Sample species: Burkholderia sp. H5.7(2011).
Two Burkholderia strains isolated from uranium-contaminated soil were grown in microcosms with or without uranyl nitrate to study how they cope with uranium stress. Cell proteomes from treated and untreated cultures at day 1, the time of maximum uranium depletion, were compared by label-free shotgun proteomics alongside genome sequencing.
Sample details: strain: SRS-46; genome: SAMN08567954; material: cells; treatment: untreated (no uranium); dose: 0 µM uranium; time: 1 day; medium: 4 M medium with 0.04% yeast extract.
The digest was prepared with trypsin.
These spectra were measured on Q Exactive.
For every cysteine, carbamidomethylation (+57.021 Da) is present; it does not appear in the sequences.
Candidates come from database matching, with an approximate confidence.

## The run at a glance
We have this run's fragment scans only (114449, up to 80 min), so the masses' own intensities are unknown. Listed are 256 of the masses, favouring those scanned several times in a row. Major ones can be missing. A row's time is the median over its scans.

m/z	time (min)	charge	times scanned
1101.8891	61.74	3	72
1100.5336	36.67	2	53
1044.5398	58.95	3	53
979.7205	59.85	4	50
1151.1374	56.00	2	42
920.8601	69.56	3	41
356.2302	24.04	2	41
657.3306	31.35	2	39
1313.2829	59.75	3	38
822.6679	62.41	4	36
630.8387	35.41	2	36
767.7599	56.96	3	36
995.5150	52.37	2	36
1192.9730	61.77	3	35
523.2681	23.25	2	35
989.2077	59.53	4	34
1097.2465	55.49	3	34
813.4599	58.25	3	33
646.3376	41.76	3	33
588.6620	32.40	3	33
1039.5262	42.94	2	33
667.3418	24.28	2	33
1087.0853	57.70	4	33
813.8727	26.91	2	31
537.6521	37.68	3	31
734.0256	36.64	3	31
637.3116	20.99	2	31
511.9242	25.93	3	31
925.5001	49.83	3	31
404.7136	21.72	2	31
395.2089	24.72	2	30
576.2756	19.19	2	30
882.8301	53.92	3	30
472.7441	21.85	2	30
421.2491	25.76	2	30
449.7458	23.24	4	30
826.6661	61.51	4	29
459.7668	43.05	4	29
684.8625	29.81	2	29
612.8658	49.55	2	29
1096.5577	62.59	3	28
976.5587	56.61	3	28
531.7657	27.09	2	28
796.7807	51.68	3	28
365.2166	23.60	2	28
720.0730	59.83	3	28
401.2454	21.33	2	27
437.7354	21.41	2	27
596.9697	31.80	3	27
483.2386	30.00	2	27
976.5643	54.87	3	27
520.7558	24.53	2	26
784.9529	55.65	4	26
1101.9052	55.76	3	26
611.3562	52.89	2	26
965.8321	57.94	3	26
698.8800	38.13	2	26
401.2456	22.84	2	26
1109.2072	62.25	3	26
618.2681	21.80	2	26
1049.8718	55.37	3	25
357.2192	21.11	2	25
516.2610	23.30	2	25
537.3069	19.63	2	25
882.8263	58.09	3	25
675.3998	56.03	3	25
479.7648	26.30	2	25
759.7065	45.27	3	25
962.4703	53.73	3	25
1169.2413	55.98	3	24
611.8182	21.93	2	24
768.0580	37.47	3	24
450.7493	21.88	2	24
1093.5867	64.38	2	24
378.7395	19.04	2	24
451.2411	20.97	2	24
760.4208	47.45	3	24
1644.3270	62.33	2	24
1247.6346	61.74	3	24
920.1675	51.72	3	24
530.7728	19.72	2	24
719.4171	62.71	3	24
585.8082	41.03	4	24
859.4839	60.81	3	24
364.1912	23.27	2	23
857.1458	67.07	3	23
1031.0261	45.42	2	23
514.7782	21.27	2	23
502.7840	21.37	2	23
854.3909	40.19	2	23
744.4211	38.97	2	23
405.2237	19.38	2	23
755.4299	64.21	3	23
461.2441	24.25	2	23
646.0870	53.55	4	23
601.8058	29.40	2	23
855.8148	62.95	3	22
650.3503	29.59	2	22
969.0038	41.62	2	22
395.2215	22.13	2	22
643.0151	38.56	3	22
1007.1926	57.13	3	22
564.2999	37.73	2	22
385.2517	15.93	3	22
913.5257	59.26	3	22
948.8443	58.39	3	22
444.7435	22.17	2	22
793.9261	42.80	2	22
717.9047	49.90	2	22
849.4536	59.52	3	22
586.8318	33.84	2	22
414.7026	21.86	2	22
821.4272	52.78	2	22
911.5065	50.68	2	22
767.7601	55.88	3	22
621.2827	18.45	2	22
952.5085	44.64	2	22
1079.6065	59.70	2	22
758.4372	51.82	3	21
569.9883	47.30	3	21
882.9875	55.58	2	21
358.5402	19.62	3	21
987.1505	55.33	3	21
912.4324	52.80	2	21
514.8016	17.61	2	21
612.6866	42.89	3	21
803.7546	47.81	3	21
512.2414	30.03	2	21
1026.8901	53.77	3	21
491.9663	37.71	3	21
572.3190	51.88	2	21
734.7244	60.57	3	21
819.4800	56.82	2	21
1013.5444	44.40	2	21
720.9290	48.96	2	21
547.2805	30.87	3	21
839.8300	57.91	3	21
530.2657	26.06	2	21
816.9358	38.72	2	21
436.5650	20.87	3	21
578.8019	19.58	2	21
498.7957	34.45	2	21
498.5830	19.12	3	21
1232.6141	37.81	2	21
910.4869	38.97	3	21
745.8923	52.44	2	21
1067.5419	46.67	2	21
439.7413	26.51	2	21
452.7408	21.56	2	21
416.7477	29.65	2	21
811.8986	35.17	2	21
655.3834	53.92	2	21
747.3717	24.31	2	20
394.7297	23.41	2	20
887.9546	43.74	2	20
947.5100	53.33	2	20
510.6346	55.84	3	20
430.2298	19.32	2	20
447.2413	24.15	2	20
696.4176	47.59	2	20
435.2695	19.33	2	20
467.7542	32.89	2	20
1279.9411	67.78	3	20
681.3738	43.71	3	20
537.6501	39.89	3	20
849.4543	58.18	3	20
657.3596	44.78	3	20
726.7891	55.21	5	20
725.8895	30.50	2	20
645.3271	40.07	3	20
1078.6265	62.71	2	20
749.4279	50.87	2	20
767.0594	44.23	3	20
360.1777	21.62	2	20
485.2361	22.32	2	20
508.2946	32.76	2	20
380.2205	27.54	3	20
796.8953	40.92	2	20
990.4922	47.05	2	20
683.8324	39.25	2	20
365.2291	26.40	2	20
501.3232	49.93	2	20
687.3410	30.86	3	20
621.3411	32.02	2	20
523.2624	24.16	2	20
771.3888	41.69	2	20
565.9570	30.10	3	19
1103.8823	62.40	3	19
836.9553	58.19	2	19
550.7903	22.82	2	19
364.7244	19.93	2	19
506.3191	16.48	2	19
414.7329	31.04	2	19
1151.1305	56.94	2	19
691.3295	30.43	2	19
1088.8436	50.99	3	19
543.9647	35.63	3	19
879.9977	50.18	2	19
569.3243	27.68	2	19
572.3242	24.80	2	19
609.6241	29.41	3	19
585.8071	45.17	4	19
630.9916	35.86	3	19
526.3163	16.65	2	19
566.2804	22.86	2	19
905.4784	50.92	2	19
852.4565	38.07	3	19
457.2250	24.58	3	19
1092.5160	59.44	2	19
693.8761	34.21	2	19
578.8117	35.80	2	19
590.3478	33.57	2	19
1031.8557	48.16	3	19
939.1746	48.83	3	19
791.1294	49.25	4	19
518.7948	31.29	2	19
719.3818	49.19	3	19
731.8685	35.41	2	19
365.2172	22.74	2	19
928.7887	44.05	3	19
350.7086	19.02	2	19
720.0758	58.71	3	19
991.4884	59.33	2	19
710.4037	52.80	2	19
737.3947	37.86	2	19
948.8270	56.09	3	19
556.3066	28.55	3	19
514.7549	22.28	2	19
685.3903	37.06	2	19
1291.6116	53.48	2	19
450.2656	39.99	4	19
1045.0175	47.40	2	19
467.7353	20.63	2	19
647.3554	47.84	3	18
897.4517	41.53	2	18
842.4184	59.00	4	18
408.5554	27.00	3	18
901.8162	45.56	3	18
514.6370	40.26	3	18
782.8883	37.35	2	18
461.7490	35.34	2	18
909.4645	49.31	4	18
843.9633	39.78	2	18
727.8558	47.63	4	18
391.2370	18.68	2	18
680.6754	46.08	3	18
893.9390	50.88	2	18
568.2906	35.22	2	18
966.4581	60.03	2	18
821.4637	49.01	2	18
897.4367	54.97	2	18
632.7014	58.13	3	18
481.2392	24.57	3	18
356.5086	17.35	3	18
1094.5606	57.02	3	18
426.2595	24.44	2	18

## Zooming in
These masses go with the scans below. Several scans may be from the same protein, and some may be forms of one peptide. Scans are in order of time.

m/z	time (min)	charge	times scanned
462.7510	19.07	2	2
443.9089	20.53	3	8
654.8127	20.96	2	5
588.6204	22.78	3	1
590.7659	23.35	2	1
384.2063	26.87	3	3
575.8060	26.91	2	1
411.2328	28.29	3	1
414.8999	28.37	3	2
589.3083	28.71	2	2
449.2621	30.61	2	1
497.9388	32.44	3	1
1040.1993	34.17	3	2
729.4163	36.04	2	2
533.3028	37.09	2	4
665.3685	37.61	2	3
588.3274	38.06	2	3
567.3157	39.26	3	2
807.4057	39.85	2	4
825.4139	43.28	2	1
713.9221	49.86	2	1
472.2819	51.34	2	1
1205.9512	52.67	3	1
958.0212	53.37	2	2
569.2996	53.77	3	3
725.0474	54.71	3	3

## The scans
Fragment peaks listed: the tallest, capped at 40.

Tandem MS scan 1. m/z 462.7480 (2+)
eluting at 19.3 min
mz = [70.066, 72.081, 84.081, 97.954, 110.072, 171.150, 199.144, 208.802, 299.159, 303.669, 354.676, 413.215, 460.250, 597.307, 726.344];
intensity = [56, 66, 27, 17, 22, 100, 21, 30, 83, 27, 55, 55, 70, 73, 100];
Peak labels:
460.250: y4
597.307: y5
299.159: y5^2
726.344: y6
413.215: y7^2
199.144: b2
354.676: y6-18^2
171.150: a2
72.081: imm. V
110.072: imm. H
Putative peptide: VVEHGVER
Certainty: 0.99
Source protein: P-type Cu(2+) transporter (copA_1, A0AAE8T325, Burkholderia cepacia)

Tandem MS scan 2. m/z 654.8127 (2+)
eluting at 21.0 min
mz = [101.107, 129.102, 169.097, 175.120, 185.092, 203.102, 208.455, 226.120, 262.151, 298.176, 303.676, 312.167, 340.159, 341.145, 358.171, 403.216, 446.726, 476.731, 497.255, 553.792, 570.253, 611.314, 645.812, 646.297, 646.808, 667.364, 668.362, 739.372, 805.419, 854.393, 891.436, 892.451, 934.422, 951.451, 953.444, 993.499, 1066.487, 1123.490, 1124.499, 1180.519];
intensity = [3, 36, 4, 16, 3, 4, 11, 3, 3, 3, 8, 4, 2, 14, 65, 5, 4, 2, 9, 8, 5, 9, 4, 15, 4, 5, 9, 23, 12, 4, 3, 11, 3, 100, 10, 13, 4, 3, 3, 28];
Peak labels:
175.120: y1
262.151: y2
611.314: y5
739.372: y6
854.393: y7
951.451: y8
1066.487: y9
1123.490: y10
1180.519: y11
358.171: b4
570.253: b6
934.422: y8-17
169.097: b2-17
226.120: b3-17
340.159: b4-18
341.145: b4-17
101.107: a1
645.812: parent-18^2
646.297: parent-17^2
1124.499: y10 13C
Putative peptide: KGGDPDQSYVSR
Certainty: 0.99
Source protein: Phosphoribosyl-ATP pyrophosphatase (hisE, A0A119UHW7, Burkholderia ubonensis)

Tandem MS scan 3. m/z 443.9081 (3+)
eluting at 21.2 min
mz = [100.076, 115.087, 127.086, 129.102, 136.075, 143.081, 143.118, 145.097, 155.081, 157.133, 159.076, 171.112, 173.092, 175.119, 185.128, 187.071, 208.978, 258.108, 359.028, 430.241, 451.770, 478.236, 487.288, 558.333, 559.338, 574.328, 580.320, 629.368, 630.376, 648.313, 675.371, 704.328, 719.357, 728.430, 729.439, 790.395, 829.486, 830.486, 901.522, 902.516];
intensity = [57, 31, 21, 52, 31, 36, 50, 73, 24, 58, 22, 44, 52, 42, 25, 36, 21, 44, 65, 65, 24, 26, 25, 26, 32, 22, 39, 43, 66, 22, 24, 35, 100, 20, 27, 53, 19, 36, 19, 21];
Peak labels:
145.097: y3^2
729.439: y7
830.486: y8
901.522: y9
580.320: y11^2
171.112: b2
129.102: y1-18
143.118: a2
Putative peptide: IGEEATEVVLAAK
Certainty: 0.80
Source protein: Phosphoribosyl-ATP pyrophosphatase (hisE, A0A119UHW7, Burkholderia ubonensis), if the peptide is right

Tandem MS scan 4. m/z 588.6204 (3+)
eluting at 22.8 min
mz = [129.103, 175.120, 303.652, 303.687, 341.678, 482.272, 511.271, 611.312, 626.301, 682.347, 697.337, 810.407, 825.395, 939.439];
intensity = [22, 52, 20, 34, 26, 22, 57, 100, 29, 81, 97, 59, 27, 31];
Peak labels:
175.120: y1
511.271: y4
626.301: y5
697.337: y6
825.395: y7
482.272: b4
611.312: b5
682.347: b6
341.678: b6^2
810.407: b7
939.439: b8
Putative peptide: DRPIEAQEQADQAHR
Certainty: 0.99
Source protein: ATP-dependent helicase HrpA (NCTC10661_06035, A0AAE8NK69, Burkholderia cepacia)

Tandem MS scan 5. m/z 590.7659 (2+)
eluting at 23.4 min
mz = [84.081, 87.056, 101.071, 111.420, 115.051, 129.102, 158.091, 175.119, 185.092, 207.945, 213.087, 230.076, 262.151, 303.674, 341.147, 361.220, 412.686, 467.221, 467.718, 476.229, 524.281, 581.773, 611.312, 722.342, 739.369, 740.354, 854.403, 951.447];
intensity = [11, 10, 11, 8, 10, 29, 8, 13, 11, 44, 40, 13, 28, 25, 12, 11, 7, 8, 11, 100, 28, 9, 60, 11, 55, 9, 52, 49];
Relative to scan 2, this peptide measures about 128.09 Da lighter. The peaks in common include scan 2's y1, y2, y5, y6, y7 and y8. Moved by the same mass: scan 2's b4 to 230.076 (b3 here).
Peak labels:
175.119: y1
262.151: y2
361.220: y3
524.281: y4
611.312: y5
739.369: y6
854.403: y7
951.447: y8
476.229: y8^2
115.051: b2
230.076: b3
158.091: y1-17
722.342: y6-17
467.221: y8-18^2
467.718: y8-17^2
87.056: a2
185.092: internal DP-28
213.087: internal DP
341.147: internal PDQ
101.071: imm. Q
Putative peptide: GGDPDQSYVSR
Certainty: 0.99
Source protein: Phosphoribosyl-ATP pyrophosphatase (hisE, A0A119UHW7, Burkholderia ubonensis)

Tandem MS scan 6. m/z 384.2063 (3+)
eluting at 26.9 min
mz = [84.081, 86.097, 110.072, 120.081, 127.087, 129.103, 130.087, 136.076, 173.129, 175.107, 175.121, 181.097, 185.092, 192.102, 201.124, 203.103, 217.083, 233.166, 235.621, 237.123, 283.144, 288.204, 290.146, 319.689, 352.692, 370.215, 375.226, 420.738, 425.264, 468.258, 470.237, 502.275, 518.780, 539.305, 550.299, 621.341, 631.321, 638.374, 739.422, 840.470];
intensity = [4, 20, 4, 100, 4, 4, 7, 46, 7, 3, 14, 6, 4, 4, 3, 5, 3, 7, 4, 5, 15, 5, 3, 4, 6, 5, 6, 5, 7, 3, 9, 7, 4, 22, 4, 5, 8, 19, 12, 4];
Peak labels:
175.121: y1
288.204: y2
425.264: y3
539.305: y4
638.374: y5
319.689: y5^2
739.422: y6
370.215: y6^2
840.470: y7
420.738: y7^2
502.275: y8^2
283.144: a2
173.129: internal TV-28
175.107: internal TT-28
185.092: internal TT-18
201.124: internal TV
203.103: internal TT
86.097: imm. L/I
110.072: imm. H
120.081: imm. F
136.076: imm. Y
Putative peptide: FYTTVNHLR
Certainty: 0.99
Source protein: Probable GTP-binding protein EngB (ysxC, A0AA89CL84, Burkholderia cepacia)

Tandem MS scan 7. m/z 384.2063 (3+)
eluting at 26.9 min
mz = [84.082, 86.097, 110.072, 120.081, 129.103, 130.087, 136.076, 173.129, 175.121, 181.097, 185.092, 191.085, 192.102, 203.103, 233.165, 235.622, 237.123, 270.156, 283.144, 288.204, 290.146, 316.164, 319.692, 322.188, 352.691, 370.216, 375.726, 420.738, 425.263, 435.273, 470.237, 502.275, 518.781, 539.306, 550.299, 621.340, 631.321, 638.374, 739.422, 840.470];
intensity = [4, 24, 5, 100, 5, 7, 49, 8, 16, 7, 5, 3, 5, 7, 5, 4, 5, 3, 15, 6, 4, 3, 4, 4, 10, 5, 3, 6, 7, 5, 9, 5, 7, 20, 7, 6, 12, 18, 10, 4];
Same precursor as scan 6 and at about the same time. The peaks in common include scan 6's y4, y5, y5^2, y6, y6^2, y7, y7^2 and y8^2.
Peak labels:
175.121: y1
288.204: y2
425.263: y3
539.306: y4
270.156: y4^2
638.374: y5
319.692: y5^2
739.422: y6
370.216: y6^2
840.470: y7
420.738: y7^2
502.275: y8^2
283.144: a2
185.092: internal TT-18
203.103: internal TT
86.097: imm. L/I
110.072: imm. H
120.081: imm. F
136.076: imm. Y
Putative peptide: FYTTVNHLR
Certainty: 0.99
Source protein: Probable GTP-binding protein EngB (ysxC, A0AA89CL84, Burkholderia cepacia)

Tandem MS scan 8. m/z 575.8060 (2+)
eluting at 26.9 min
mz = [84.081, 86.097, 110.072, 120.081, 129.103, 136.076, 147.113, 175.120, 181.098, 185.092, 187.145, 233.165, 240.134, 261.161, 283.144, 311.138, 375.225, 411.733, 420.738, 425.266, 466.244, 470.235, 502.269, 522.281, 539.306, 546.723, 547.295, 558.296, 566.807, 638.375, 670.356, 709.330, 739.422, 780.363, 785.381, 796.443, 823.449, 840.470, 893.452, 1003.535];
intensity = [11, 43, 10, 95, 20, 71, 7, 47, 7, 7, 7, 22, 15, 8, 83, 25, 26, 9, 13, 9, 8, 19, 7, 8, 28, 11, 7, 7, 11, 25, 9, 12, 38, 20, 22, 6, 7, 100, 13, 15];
Same neutral mass as scan 6, in a different charge state and at about the same time. Recurring here: that scan's y1, y3, y4, y5, y6, y7, y7^2 and y8^2.
Peak labels:
175.120: y1
425.266: y3
539.306: y4
638.375: y5
739.422: y6
840.470: y7
420.738: y7^2
1003.535: y8
502.269: y8^2
311.138: b2
522.281: y4-17
823.449: y7-17
411.733: y7-18^2
283.144: a2
86.097: imm. L/I
110.072: imm. H
120.081: imm. F
136.076: imm. Y
Putative peptide: FYTTVNHLR
Certainty: 0.99
Source protein: Probable GTP-binding protein EngB (ysxC, A0AA89CL84, Burkholderia cepacia)

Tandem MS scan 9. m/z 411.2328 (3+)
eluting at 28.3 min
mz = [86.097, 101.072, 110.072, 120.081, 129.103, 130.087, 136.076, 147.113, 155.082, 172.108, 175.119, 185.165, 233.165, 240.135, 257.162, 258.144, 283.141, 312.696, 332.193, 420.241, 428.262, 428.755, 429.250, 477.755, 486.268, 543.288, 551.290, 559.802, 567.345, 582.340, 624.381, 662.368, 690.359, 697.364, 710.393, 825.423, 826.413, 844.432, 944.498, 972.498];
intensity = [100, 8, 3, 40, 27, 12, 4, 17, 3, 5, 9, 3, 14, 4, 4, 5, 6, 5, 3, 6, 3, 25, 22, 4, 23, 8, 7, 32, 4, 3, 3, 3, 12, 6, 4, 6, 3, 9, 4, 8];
Peak labels:
147.113: y1
332.193: y3
429.250: y4
428.755: y8^2
486.268: y9^2
559.802: y10^2
543.288: b10^2
129.103: y1-18
130.087: y1-17
257.162: y2-18
258.144: y2-17
420.241: y8-17^2
477.755: y9-17^2
551.290: y10-17^2
233.165: a2
155.082: internal PG
283.141: internal PGQ
428.262: internal GRLT
86.097: imm. L/I
101.072: imm. Q
120.081: imm. F
Putative peptide: IFDGRLTPGQK
Certainty: 0.99
Source protein: GntR family transcriptional regulator (WK53_27395, A0AAW3NC62, Burkholderia ubonensis)

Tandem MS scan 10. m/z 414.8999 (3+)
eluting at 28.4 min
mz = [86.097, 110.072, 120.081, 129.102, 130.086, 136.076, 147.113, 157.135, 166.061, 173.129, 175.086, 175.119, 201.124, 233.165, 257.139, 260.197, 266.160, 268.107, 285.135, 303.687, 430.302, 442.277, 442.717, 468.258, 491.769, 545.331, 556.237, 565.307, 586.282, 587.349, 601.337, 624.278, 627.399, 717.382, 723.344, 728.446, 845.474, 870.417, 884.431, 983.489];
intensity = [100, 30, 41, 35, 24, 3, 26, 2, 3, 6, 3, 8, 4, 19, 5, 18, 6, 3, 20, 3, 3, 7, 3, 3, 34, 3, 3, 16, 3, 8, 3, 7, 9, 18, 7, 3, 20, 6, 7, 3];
Peak labels:
147.113: y1
260.197: y2
430.302: y4
545.331: y5
717.382: y7
845.474: y8
491.769: y9^2
565.307: y10^2
884.431: b8
442.717: b8^2
983.489: b9
129.102: y1-18
130.086: y1-17
233.165: a2
257.139: internal FH-28
266.160: internal HK
285.135: internal FH
86.097: imm. L/I
110.072: imm. H
120.081: imm. F
Putative peptide: LFHKGDDAVLK
Certainty: 0.99
Source protein: Phosphoribosyl-ATP pyrophosphatase (hisE, A0A119UHW7, Burkholderia ubonensis)

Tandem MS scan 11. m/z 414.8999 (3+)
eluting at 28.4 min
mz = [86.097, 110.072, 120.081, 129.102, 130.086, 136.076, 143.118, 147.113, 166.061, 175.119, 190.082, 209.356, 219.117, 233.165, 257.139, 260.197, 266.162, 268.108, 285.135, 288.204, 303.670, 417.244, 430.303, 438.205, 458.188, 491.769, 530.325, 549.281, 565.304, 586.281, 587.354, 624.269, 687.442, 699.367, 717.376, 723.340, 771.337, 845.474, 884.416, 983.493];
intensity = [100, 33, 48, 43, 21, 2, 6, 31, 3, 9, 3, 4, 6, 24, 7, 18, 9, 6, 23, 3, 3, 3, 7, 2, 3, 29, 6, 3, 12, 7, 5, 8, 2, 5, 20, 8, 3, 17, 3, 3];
The same precursor as scan 10 and at about the same time. Recurring here: scan 10's b9, y1, y2, y4, y7, y8, y9^2 and y10^2.
Peak labels:
147.113: y1
260.197: y2
430.303: y4
717.376: y7
845.474: y8
491.769: y9^2
565.304: y10^2
983.493: b9
129.102: y1-18
130.086: y1-17
699.367: y7-18
233.165: a2
257.139: internal FH-28
266.162: internal HK
285.135: internal FH
86.097: imm. L/I
110.072: imm. H
120.081: imm. F
Putative peptide: LFHKGDDAVLK
Certainty: 0.99
Source protein: Phosphoribosyl-ATP pyrophosphatase (hisE, A0A119UHW7, Burkholderia ubonensis)

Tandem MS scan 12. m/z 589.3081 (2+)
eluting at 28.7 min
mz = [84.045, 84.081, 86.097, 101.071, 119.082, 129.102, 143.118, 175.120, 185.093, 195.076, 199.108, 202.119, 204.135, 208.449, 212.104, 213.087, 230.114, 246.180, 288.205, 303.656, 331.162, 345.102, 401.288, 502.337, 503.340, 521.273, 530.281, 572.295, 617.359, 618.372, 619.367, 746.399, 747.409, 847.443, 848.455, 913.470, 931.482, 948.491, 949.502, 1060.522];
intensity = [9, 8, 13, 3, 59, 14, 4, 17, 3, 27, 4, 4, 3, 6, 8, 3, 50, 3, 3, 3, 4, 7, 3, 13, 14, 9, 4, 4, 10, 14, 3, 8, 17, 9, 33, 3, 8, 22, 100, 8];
Peak labels:
175.120: y1
288.205: y2
401.288: y3
502.337: y4
617.359: y5
746.399: y6
847.443: y7
948.491: y8
230.114: b2
331.162: b3
931.482: y8-17
212.104: b2-18
213.087: b2-17
202.119: a2
84.045: imm. E-18
86.097: imm. L/I
101.071: imm. Q
Putative peptide: TQTTEDTLLR
Certainty: 0.99
Source protein: Phosphoribosyl-ATP pyrophosphatase (hisE, A0A119UHW7, Burkholderia ubonensis)

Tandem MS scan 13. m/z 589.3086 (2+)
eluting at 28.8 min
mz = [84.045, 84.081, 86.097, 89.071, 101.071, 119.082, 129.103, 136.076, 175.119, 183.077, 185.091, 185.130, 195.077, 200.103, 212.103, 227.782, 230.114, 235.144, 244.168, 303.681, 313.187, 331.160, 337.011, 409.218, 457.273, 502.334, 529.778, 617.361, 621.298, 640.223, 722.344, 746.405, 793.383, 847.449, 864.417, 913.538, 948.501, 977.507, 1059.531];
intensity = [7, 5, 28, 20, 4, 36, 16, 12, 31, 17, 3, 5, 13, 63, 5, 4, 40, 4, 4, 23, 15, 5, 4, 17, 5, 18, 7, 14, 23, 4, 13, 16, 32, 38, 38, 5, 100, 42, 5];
The same precursor as scan 12 and at about the same time. Shared peaks include scan 12's b2, b3, y1, y4, y5, y6, y7 and y8.
Peak labels:
175.119: y1
502.334: y4
617.361: y5
746.405: y6
847.449: y7
948.501: y8
230.114: b2
331.160: b3
1059.531: y9-17
529.778: y9-18^2
212.103: b2-18
84.045: imm. E-18
86.097: imm. L/I
101.071: imm. Q
Putative peptide: TQTTEDTLLR
Certainty: 0.99
Source protein: Phosphoribosyl-ATP pyrophosphatase (hisE, A0A119UHW7, Burkholderia ubonensis)
Looks chimeric with: AQLAATPDAYR/2 at m/z 588.81, with b2 200.103, b3 313.187, y3 409.218, y5 621.298, y6 722.344, y7 793.383, y8 864.417, y9 977.507

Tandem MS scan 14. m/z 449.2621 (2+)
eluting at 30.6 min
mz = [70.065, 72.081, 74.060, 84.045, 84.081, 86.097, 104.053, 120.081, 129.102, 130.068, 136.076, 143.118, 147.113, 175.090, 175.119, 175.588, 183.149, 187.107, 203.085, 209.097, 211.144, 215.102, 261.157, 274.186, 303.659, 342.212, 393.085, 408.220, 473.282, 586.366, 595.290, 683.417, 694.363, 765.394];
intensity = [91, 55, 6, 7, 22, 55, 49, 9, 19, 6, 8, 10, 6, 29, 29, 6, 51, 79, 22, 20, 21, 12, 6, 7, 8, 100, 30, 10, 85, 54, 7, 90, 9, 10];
Peak labels:
175.119: y1
274.186: y2
473.282: y4
586.366: y5
683.417: y6
342.212: y6^2
215.102: b2
187.107: a2
183.149: internal PL-28
211.144: internal PL
70.065: imm. P
72.081: imm. V
84.045: imm. Q-17
86.097: imm. L/I
Putative peptide: DVPLAQVR
Certainty: 0.99
Source protein: P-type Cu(2+) transporter (copA_1, A0AAE8T325, Burkholderia cepacia)

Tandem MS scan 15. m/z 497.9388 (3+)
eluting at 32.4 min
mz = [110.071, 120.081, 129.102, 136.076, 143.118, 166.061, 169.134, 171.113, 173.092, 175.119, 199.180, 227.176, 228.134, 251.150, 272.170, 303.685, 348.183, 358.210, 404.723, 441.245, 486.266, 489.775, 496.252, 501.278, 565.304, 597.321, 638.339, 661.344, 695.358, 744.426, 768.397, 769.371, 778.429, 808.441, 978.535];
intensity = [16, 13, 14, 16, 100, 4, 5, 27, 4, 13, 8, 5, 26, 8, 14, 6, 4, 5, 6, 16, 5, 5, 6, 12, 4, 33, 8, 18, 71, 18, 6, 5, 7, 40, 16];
Peak labels:
175.119: y1
272.170: y2
501.278: y4
638.339: y5
695.358: y6
348.183: y6^2
808.441: y7
404.723: y7^2
978.535: y9
489.775: y9^2
597.321: y12^2
661.344: y14^2
171.113: b2
228.134: b3
496.252: b7-18
143.118: a2
199.180: internal LI-28
227.176: internal LI
110.071: imm. H
Putative peptide: GLGAGGTGLIGHTQPR
Certainty: 0.99
Source protein: ATP-dependent helicase HrpA (NCTC10661_06035, A0AAE8NK69, Burkholderia cepacia)

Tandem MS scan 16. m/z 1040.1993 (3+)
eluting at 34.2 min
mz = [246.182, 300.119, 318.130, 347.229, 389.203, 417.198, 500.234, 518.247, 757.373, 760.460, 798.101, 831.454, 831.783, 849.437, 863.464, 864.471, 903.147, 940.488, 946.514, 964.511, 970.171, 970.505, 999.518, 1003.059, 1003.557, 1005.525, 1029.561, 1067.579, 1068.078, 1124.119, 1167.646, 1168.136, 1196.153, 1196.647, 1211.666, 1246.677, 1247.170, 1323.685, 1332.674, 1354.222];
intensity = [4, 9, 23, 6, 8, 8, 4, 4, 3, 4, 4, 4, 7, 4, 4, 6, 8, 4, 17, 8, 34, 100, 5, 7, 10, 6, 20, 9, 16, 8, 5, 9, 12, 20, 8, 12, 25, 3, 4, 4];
Peak labels: none
Putative peptide: unidentified

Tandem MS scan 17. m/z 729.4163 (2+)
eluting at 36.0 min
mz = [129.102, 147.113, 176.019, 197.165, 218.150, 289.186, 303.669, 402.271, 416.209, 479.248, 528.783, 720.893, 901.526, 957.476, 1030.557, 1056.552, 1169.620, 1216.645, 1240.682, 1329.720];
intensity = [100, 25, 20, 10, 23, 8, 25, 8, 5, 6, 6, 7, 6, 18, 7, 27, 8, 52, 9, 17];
Peak labels:
147.113: y1
218.150: y2
289.186: y3
402.271: y4
901.526: y9
1030.557: y10
1216.645: y12
1329.720: y13
957.476: b9
479.248: b9^2
1056.552: b10
528.783: b10^2
1169.620: b11
1240.682: b12
129.102: y1-18
720.893: parent-17^2
Putative peptide: KIGEEATEVVLAAK
Certainty: 0.99
Source protein: Phosphoribosyl-ATP pyrophosphatase (hisE, A0A119UHW7, Burkholderia ubonensis)

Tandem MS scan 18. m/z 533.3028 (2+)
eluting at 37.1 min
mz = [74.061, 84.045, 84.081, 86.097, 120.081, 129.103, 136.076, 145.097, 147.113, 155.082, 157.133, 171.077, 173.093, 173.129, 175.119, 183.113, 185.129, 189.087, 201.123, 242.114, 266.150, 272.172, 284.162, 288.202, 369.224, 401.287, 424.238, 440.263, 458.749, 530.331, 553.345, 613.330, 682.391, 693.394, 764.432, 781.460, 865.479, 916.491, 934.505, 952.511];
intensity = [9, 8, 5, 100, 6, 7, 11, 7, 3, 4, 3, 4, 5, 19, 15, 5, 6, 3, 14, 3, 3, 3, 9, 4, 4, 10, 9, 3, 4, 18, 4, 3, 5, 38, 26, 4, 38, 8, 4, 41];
Peak labels:
175.119: y1
288.202: y2
401.287: y3
530.331: y4
693.394: y5
764.432: y6
865.479: y7
952.511: y8
201.123: b2
424.238: y7-18^2
934.505: y8-18
183.113: b2-18
284.162: b3-18
173.129: a2
145.097: internal TA-28
155.082: internal TA-18
171.077: internal ST-18
173.093: internal TA
189.087: internal ST
74.061: imm. T
84.045: imm. E-18
86.097: imm. L/I
136.076: imm. Y
Putative peptide: ISTAYELLR
Certainty: 0.99
Source protein: GntR family transcriptional regulator (WK53_27395, A0AAW3NC62, Burkholderia ubonensis)

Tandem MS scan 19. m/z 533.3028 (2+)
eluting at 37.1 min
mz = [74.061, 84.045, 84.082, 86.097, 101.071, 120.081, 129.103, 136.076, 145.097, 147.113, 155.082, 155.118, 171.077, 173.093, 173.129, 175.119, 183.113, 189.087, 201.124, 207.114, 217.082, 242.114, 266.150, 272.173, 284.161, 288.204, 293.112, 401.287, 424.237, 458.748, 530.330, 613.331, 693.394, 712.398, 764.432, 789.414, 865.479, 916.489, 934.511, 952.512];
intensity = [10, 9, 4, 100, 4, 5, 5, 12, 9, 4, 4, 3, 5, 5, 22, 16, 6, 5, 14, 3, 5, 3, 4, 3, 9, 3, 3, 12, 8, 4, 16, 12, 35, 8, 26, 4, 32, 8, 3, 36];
Same precursor as scan 18 and at about the same time. The peaks in common include that scan's y1, y2, y3, y4, y5, y6, y7 and y8.
Peak labels:
175.119: y1
288.204: y2
401.287: y3
530.330: y4
693.394: y5
764.432: y6
865.479: y7
952.512: y8
201.124: b2
424.237: y7-18^2
183.113: b2-18
284.161: b3-18
173.129: a2
145.097: internal TA-28
155.082: internal TA-18
171.077: internal ST-18
173.093: internal TA
189.087: internal ST
293.112: internal YE
74.061: imm. T
84.045: imm. E-18
86.097: imm. L/I
136.076: imm. Y
Putative peptide: ISTAYELLR
Certainty: 0.99
Source protein: GntR family transcriptional regulator (WK53_27395, A0AAW3NC62, Burkholderia ubonensis)

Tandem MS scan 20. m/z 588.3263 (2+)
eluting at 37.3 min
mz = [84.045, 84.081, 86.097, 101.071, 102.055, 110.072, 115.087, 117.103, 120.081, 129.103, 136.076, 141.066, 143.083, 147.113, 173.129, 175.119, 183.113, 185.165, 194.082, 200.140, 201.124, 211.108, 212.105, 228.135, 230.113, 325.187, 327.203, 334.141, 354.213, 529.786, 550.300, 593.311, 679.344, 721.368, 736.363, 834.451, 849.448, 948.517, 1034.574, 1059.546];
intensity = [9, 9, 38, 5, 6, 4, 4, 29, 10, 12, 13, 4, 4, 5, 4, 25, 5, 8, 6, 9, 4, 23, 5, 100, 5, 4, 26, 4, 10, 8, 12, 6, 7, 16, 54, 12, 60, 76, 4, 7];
Peak labels: none
Putative peptide: unassigned

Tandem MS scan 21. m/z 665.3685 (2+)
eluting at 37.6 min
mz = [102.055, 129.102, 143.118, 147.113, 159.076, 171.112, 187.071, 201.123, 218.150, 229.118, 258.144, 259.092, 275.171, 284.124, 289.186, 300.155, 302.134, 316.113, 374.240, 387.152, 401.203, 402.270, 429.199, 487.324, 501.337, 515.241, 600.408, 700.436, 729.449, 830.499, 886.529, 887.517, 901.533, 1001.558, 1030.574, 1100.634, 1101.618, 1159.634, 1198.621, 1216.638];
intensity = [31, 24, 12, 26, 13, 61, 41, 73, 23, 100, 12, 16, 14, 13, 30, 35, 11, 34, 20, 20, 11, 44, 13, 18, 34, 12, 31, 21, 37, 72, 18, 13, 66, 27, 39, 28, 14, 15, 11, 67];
Against scan 17, the neutral mass is about 128.10 Da lighter. Shared peaks include scan 17's y1, y2, y3, y4, y9, y10 and y12.
Peak labels:
147.113: y1
218.150: y2
289.186: y3
402.270: y4
501.337: y5
600.408: y6
729.449: y7
830.499: y8
901.533: y9
1030.574: y10
1216.638: y12
171.112: b2
300.155: b3
429.199: b4
129.102: y1-18
201.123: y2-17
1198.621: y12-18
143.118: a2
401.203: a4
159.076: internal GE-28
187.071: internal GE
259.092: internal EE
284.124: internal EAT-18
302.134: internal EAT
316.113: internal GEE
387.152: internal GEEA
102.055: imm. E
Putative peptide: IGEEATEVVLAAK
Certainty: 0.99
Source protein: Phosphoribosyl-ATP pyrophosphatase (hisE, A0A119UHW7, Burkholderia ubonensis)
Looks chimeric with: VEVDSVNVLVQK/2 at m/z 664.87, with b2 229.118, y2 275.171, y3 374.240, y4 487.324, y6 700.436, y8 886.529, y9 1001.558, y10 1100.634

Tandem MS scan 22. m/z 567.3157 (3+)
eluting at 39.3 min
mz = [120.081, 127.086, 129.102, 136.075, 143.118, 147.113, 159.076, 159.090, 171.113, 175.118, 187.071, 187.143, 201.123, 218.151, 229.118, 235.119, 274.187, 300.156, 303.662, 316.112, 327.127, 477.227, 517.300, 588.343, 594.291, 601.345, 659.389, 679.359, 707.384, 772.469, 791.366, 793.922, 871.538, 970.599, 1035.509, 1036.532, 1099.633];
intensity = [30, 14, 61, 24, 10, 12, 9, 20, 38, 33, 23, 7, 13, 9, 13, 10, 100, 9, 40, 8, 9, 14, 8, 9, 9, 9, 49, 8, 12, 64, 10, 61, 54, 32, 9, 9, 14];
Compared with scan 21, this peptide measures about 370.20 Da heavier. The peaks in common include that scan's b2 and b3. Moved by the same mass: scan 21's y2 to 588.343 (y5 here), y3 to 659.389 (y6 here), y4 to 772.469 (y7 here), y5 to 871.538 (y8 here), y6 to 970.599 (y9 here).
Peak labels:
175.118: y1
274.187: y2
517.300: y4
588.343: y5
659.389: y6
772.469: y7
871.538: y8
970.599: y9
1099.633: y10
793.922: y15^2
171.113: b2
300.156: b3
143.118: a2
159.076: internal GE-28
187.071: internal GE
201.123: internal EV-28
229.118: internal EV
316.112: internal GEE
Putative peptide: IGEEATEVVLAAKDVR
Certainty: 0.99
Source protein: Phosphoribosyl-ATP pyrophosphatase (hisE, A0A119UHW7, Burkholderia ubonensis)

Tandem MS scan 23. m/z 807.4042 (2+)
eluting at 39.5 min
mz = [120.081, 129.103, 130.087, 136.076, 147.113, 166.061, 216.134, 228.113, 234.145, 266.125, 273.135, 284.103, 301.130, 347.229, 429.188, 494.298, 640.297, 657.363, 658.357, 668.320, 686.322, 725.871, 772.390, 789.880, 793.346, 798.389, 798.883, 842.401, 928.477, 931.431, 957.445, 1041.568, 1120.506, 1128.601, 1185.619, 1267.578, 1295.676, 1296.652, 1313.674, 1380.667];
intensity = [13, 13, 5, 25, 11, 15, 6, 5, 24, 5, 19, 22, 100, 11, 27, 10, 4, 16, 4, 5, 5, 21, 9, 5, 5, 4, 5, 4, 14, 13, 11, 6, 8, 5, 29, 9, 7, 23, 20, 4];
Peak labels:
147.113: y1
234.145: y2
347.229: y3
494.298: y4
657.363: y5
772.390: y6
928.477: y8
1041.568: y9
1128.601: y10
1185.619: y11
1313.674: y12
725.871: y13^2
301.130: b2
429.188: b3
686.322: b6
957.445: b9
1120.506: b10
1267.578: b11
1380.667: b12
129.103: y1-18
130.087: y1-17
216.134: y2-18
1295.676: y12-18
1296.652: y12-17
668.320: b6-18
273.135: a2
798.883: parent-17^2
266.125: internal HQ
120.081: imm. F
136.076: imm. Y
Putative peptide: YHQGSLGVDYFLSK
Certainty: 0.99
Source protein: Porin (WJ35_09050, A0A1B4LDF7, Burkholderia ubonensis)

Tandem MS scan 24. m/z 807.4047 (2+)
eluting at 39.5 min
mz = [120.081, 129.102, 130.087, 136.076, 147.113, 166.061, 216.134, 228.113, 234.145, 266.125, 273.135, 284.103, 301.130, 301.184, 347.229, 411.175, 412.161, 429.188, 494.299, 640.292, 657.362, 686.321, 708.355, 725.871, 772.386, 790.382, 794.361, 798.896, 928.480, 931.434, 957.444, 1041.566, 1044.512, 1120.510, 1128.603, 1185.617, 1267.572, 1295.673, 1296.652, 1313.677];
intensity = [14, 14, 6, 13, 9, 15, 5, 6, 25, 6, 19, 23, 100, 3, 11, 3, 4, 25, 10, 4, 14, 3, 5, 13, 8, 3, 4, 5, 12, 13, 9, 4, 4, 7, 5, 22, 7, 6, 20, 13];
The same precursor as scan 23 and at about the same time. Recurring here: scan 23's y5, y6, y8, y9, y10, y11, y12 and y13^2.
Peak labels:
147.113: y1
234.145: y2
347.229: y3
494.299: y4
657.362: y5
772.386: y6
928.480: y8
1041.566: y9
1128.603: y10
1185.617: y11
1313.677: y12
725.871: y13^2
301.130: b2
429.188: b3
686.321: b6
957.444: b9
1120.510: b10
1267.572: b11
129.102: y1-18
130.087: y1-17
216.134: y2-18
1295.673: y12-18
1296.652: y12-17
411.175: b3-18
412.161: b3-17
273.135: a2
798.896: parent-17^2
266.125: internal HQ
120.081: imm. F
136.076: imm. Y
Putative peptide: YHQGSLGVDYFLSK
Certainty: 0.99
Source protein: Porin (WJ35_09050, A0A1B4LDF7, Burkholderia ubonensis)

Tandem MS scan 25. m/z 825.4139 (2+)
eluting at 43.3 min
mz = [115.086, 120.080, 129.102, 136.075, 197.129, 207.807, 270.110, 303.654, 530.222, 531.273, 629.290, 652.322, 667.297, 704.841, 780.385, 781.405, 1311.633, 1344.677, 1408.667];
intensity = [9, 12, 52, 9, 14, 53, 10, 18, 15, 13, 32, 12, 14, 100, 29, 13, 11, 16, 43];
Peak labels: none
Putative peptide: unidentified

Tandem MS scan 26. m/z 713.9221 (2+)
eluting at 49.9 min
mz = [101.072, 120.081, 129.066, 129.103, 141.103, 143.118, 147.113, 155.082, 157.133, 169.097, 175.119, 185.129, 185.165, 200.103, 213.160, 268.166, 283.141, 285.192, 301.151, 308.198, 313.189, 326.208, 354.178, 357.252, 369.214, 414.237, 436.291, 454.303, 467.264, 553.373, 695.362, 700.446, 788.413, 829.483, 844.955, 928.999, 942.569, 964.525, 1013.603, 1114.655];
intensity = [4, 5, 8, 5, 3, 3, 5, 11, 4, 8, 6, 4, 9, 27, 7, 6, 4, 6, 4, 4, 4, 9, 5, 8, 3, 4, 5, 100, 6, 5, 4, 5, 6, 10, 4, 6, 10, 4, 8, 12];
Peak labels:
147.113: y1
357.252: y3
454.303: y4
553.373: y5
700.446: y6
829.483: y7
942.569: y8
1013.603: y9
1114.655: y10
129.066: b2
200.103: b3
313.189: b4
414.237: b5
129.103: y1-18
436.291: y4-18
467.264: b6-18
101.072: a2
285.192: a4
157.133: internal AL-28
185.129: internal AL
308.198: internal PPL
120.081: imm. F
Putative peptide: GAALTALEFVPPLK
Certainty: 0.99
Source protein: UbiH/UbiF/VisC/COQ6 family ubiquinone biosynthesis hydroxylase (JAO13_35995, A0A8I1AVM0, Burkholderia cepacia)

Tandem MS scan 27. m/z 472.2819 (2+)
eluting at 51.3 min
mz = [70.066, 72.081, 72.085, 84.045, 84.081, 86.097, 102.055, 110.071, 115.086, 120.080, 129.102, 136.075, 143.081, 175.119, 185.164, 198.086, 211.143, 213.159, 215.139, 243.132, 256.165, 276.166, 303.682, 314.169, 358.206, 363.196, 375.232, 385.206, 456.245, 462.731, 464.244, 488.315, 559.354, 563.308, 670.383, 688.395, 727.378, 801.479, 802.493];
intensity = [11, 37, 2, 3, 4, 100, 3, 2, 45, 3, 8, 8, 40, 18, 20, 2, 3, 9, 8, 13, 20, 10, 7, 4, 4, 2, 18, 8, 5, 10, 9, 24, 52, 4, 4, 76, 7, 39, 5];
Peak labels:
175.119: y1
559.354: y5
688.395: y6
801.479: y7
143.081: b2
256.165: b3
385.206: b4
670.383: y6-18
115.086: a2
215.139: internal IE-28
243.132: internal IE
314.169: internal AIE
84.045: imm. E-18
86.097: imm. L/I
102.055: imm. E
Putative peptide: AAIESLIAR
Certainty: 0.70
Source protein: Type III effector protein (WJ53_29030, A0AB73G623, Burkholderia ubonensis), if the peptide is right

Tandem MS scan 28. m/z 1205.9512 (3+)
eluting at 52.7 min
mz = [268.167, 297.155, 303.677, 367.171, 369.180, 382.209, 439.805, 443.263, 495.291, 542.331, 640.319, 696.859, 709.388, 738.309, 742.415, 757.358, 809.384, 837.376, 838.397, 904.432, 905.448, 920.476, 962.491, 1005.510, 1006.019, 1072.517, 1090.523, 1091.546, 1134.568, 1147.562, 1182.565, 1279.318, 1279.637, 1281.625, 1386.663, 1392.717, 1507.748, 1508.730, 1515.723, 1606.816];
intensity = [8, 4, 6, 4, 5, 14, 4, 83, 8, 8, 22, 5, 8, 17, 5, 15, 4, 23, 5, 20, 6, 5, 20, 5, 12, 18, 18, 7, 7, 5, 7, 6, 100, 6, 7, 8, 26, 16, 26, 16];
Peak labels:
443.263: y5
542.331: y6
742.415: y8
962.491: y10
1182.565: y12
1279.637: y13
640.319: y13^2
1392.717: y14
696.859: y14^2
1507.748: y15
1606.816: y16
367.171: b3
757.358: b6
904.432: b7
1090.523: b9
1147.562: b10
1386.663: b13
1515.723: b14
1005.510: b19^2
1072.517: b9-18
268.167: internal PVA
297.155: internal GPAA
369.180: internal PAAE
382.209: internal PVAN
495.291: internal PVANL
1006.019: b19^2 13C
Putative peptide: TQHINYFSVGPAAEPVANLVDLPGYGYAEVPGAAK
Certainty: 0.45
Alternative assignments: TQHINYFSVGPAAEPVANIVDLPGYGYAEVPGAAK (prob. 0.45)
The sequence fits with Ile and with Leu.
Source protein: Probable GTP-binding protein EngB (ysxC, A0AA89CL84, Burkholderia cepacia)

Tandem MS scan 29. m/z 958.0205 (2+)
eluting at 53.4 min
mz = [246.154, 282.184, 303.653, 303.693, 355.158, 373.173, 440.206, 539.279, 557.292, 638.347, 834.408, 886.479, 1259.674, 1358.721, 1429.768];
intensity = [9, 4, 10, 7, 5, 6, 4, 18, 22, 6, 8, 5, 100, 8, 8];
Peak labels:
246.154: y2
886.479: y8
1259.674: y11
1358.721: y12
1429.768: y13
373.173: b4
557.292: b6
355.158: b4-18
539.279: b6-18
638.347: b7-18
Putative peptide: DGVTLAVPLYALNQVDAR
Certainty: 0.90
Source protein: ATP-dependent helicase HrpA (NCTC10661_06035, A0AAE8NK69, Burkholderia cepacia)

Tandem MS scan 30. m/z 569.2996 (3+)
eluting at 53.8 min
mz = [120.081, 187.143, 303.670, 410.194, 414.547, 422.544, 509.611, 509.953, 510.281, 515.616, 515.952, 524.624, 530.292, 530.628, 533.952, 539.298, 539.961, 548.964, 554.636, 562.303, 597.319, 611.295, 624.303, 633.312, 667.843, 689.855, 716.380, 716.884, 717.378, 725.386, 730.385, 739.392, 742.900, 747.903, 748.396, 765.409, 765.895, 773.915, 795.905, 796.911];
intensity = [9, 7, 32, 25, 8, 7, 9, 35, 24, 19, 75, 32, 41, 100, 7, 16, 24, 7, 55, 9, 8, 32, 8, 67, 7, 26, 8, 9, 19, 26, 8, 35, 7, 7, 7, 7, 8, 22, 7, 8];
Peak labels: none
Putative peptide: unassigned

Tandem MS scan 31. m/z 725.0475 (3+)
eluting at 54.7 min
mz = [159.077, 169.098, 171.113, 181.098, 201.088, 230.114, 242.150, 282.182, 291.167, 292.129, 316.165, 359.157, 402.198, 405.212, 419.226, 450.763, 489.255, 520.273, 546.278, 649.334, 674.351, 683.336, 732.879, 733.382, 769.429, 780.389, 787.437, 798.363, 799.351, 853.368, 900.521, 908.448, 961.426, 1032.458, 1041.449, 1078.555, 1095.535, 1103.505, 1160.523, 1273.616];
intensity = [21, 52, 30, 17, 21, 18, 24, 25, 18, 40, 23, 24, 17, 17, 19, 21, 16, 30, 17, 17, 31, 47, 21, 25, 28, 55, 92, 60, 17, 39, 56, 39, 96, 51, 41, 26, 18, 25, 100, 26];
Peak labels:
291.167: y3
419.226: y4
520.273: y5
683.336: y6
798.363: y7
961.426: y8
1032.458: y9
1103.505: y10
1160.523: y11
1273.616: y12
292.129: b2
405.212: b3
674.351: b6
787.437: b7
900.521: b8
402.198: y4-17
769.429: b7-18
169.098: internal PA
171.113: internal LG
230.114: internal TQ
242.150: internal QL
282.182: internal PAL
Putative peptide: YQLTPALILGAAYDYTQGSK
Certainty: 0.99
Source protein: Porin (WJ35_09050, A0A1B4LDF7, Burkholderia ubonensis)

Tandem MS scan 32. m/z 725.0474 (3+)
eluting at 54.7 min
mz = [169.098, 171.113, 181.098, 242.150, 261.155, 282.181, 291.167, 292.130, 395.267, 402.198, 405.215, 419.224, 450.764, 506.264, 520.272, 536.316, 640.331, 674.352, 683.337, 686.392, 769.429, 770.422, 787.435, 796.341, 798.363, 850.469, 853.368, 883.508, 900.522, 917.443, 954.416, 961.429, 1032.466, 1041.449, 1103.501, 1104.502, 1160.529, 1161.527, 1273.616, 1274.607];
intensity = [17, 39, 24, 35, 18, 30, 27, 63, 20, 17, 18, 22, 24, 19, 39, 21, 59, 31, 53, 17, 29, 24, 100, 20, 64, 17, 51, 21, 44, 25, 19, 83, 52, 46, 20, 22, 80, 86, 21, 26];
The same precursor as scan 31 and at about the same time. Shared peaks include that scan's y5, y6, y7, y8, y9, y10, y11 and y12.
Peak labels:
291.167: y3
419.224: y4
520.272: y5
683.337: y6
798.363: y7
961.429: y8
1032.466: y9
1103.501: y10
1160.529: y11
1273.616: y12
292.130: b2
405.215: b3
506.264: b4
674.352: b6
787.435: b7
900.522: b8
402.198: y4-17
769.429: b7-18
169.098: internal PA
171.113: internal LG
242.150: internal QL
282.181: internal PAL
395.267: internal PALI
1104.502: y10 13C
1161.527: y11 13C
Putative peptide: YQLTPALILGAAYDYTQGSK
Certainty: 0.99
Source protein: Porin (WJ35_09050, A0A1B4LDF7, Burkholderia ubonensis)

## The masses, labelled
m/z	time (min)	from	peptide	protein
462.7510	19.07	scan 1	VVEHGVER	P-type Cu(2+) transporter (A0AAE8T325)
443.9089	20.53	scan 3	IGEEATEVVLAAK (uncertain)	hisE, if the peptide is right
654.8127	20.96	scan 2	KGGDPDQSYVSR	hisE
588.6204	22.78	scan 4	DRPIEAQEQADQAHR	ATP-dependent helicase HrpA (A0AAE8NK69)
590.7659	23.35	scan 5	GGDPDQSYVSR	hisE
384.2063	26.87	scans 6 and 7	FYTTVNHLR	ysxC
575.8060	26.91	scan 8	FYTTVNHLR	ysxC
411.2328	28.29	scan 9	IFDGRLTPGQK	GntR family transcriptional regulator (A0AAW3NC62)
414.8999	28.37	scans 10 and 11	LFHKGDDAVLK	hisE
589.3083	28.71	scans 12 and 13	TQTTEDTLLR	hisE
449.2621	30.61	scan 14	DVPLAQVR	P-type Cu(2+) transporter (A0AAE8T325)
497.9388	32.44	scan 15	GLGAGGTGLIGHTQPR	ATP-dependent helicase HrpA (A0AAE8NK69)
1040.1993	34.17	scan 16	no label	-
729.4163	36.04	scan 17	KIGEEATEVVLAAK	hisE
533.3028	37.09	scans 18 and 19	ISTAYELLR	GntR family transcriptional regulator (A0AAW3NC62)
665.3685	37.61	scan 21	IGEEATEVVLAAK	hisE
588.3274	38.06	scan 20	no label	-
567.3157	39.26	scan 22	IGEEATEVVLAAKDVR	hisE
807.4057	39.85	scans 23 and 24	YHQGSLGVDYFLSK	Porin (A0A1B4LDF7)
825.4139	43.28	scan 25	no label	-
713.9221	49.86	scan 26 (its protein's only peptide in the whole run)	GAALTALEFVPPLK	UbiH/UbiF/VisC/COQ6 family ubiquinone biosynthesis hydroxylase (A0A8I1AVM0) (rests on one peptide)
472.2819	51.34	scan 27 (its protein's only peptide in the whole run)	AAIESLIAR (uncertain)	Type III effector protein (A0AB73G623), if the peptide is right (rests on one peptide)
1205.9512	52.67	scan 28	TQHINYFSVGPAAEPVANLVDLPGYGYAEVPGAAK (I or L uncertain)	ysxC
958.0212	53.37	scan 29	DGVTLAVPLYALNQVDAR	ATP-dependent helicase HrpA (A0AAE8NK69)
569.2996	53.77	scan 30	no label	-
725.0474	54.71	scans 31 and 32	YQLTPALILGAAYDYTQGSK	Porin (A0A1B4LDF7)

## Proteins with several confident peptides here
- Scans 1 and 14: 2 peptides of P-type Cu(2+) transporter (copA_1, A0AAE8T325, Burkholderia cepacia). These scans cover residues 517-532 of its 1028 residues.
- Scans 2, 5, 10, 11, 12, 13, 17, 21 and 22: 7 peptides of Phosphoribosyl-ATP pyrophosphatase (hisE, A0A119UHW7, Burkholderia ubonensis). These scans cover residues 2-11 and 20-59 of its 121 residues. Scan 3 may belong here too.
- Scans 4, 15 and 29: 3 peptides of ATP-dependent helicase HrpA (NCTC10661_06035, A0AAE8NK69, Burkholderia cepacia). These scans cover residues 146-161, 579-593 and 926-943 of its 1402 residues.
- Scans 6, 7, 8 and 28: 2 peptides of Probable GTP-binding protein EngB (ysxC, A0AA89CL84, Burkholderia cepacia). These scans cover residues 10-18 and 61-95 of its 219 residues.
- Scans 9, 18 and 19: 2 peptides of GntR family transcriptional regulator (WK53_27395, A0AAW3NC62, Burkholderia ubonensis). These scans cover residues 20-30 and 146-154 of its 216 residues.
- Scans 23, 24, 31 and 32: 2 peptides of Porin (WJ35_09050, A0A1B4LDF7, Burkholderia ubonensis). These scans cover residues 294-313 and 322-335 of its 388 residues.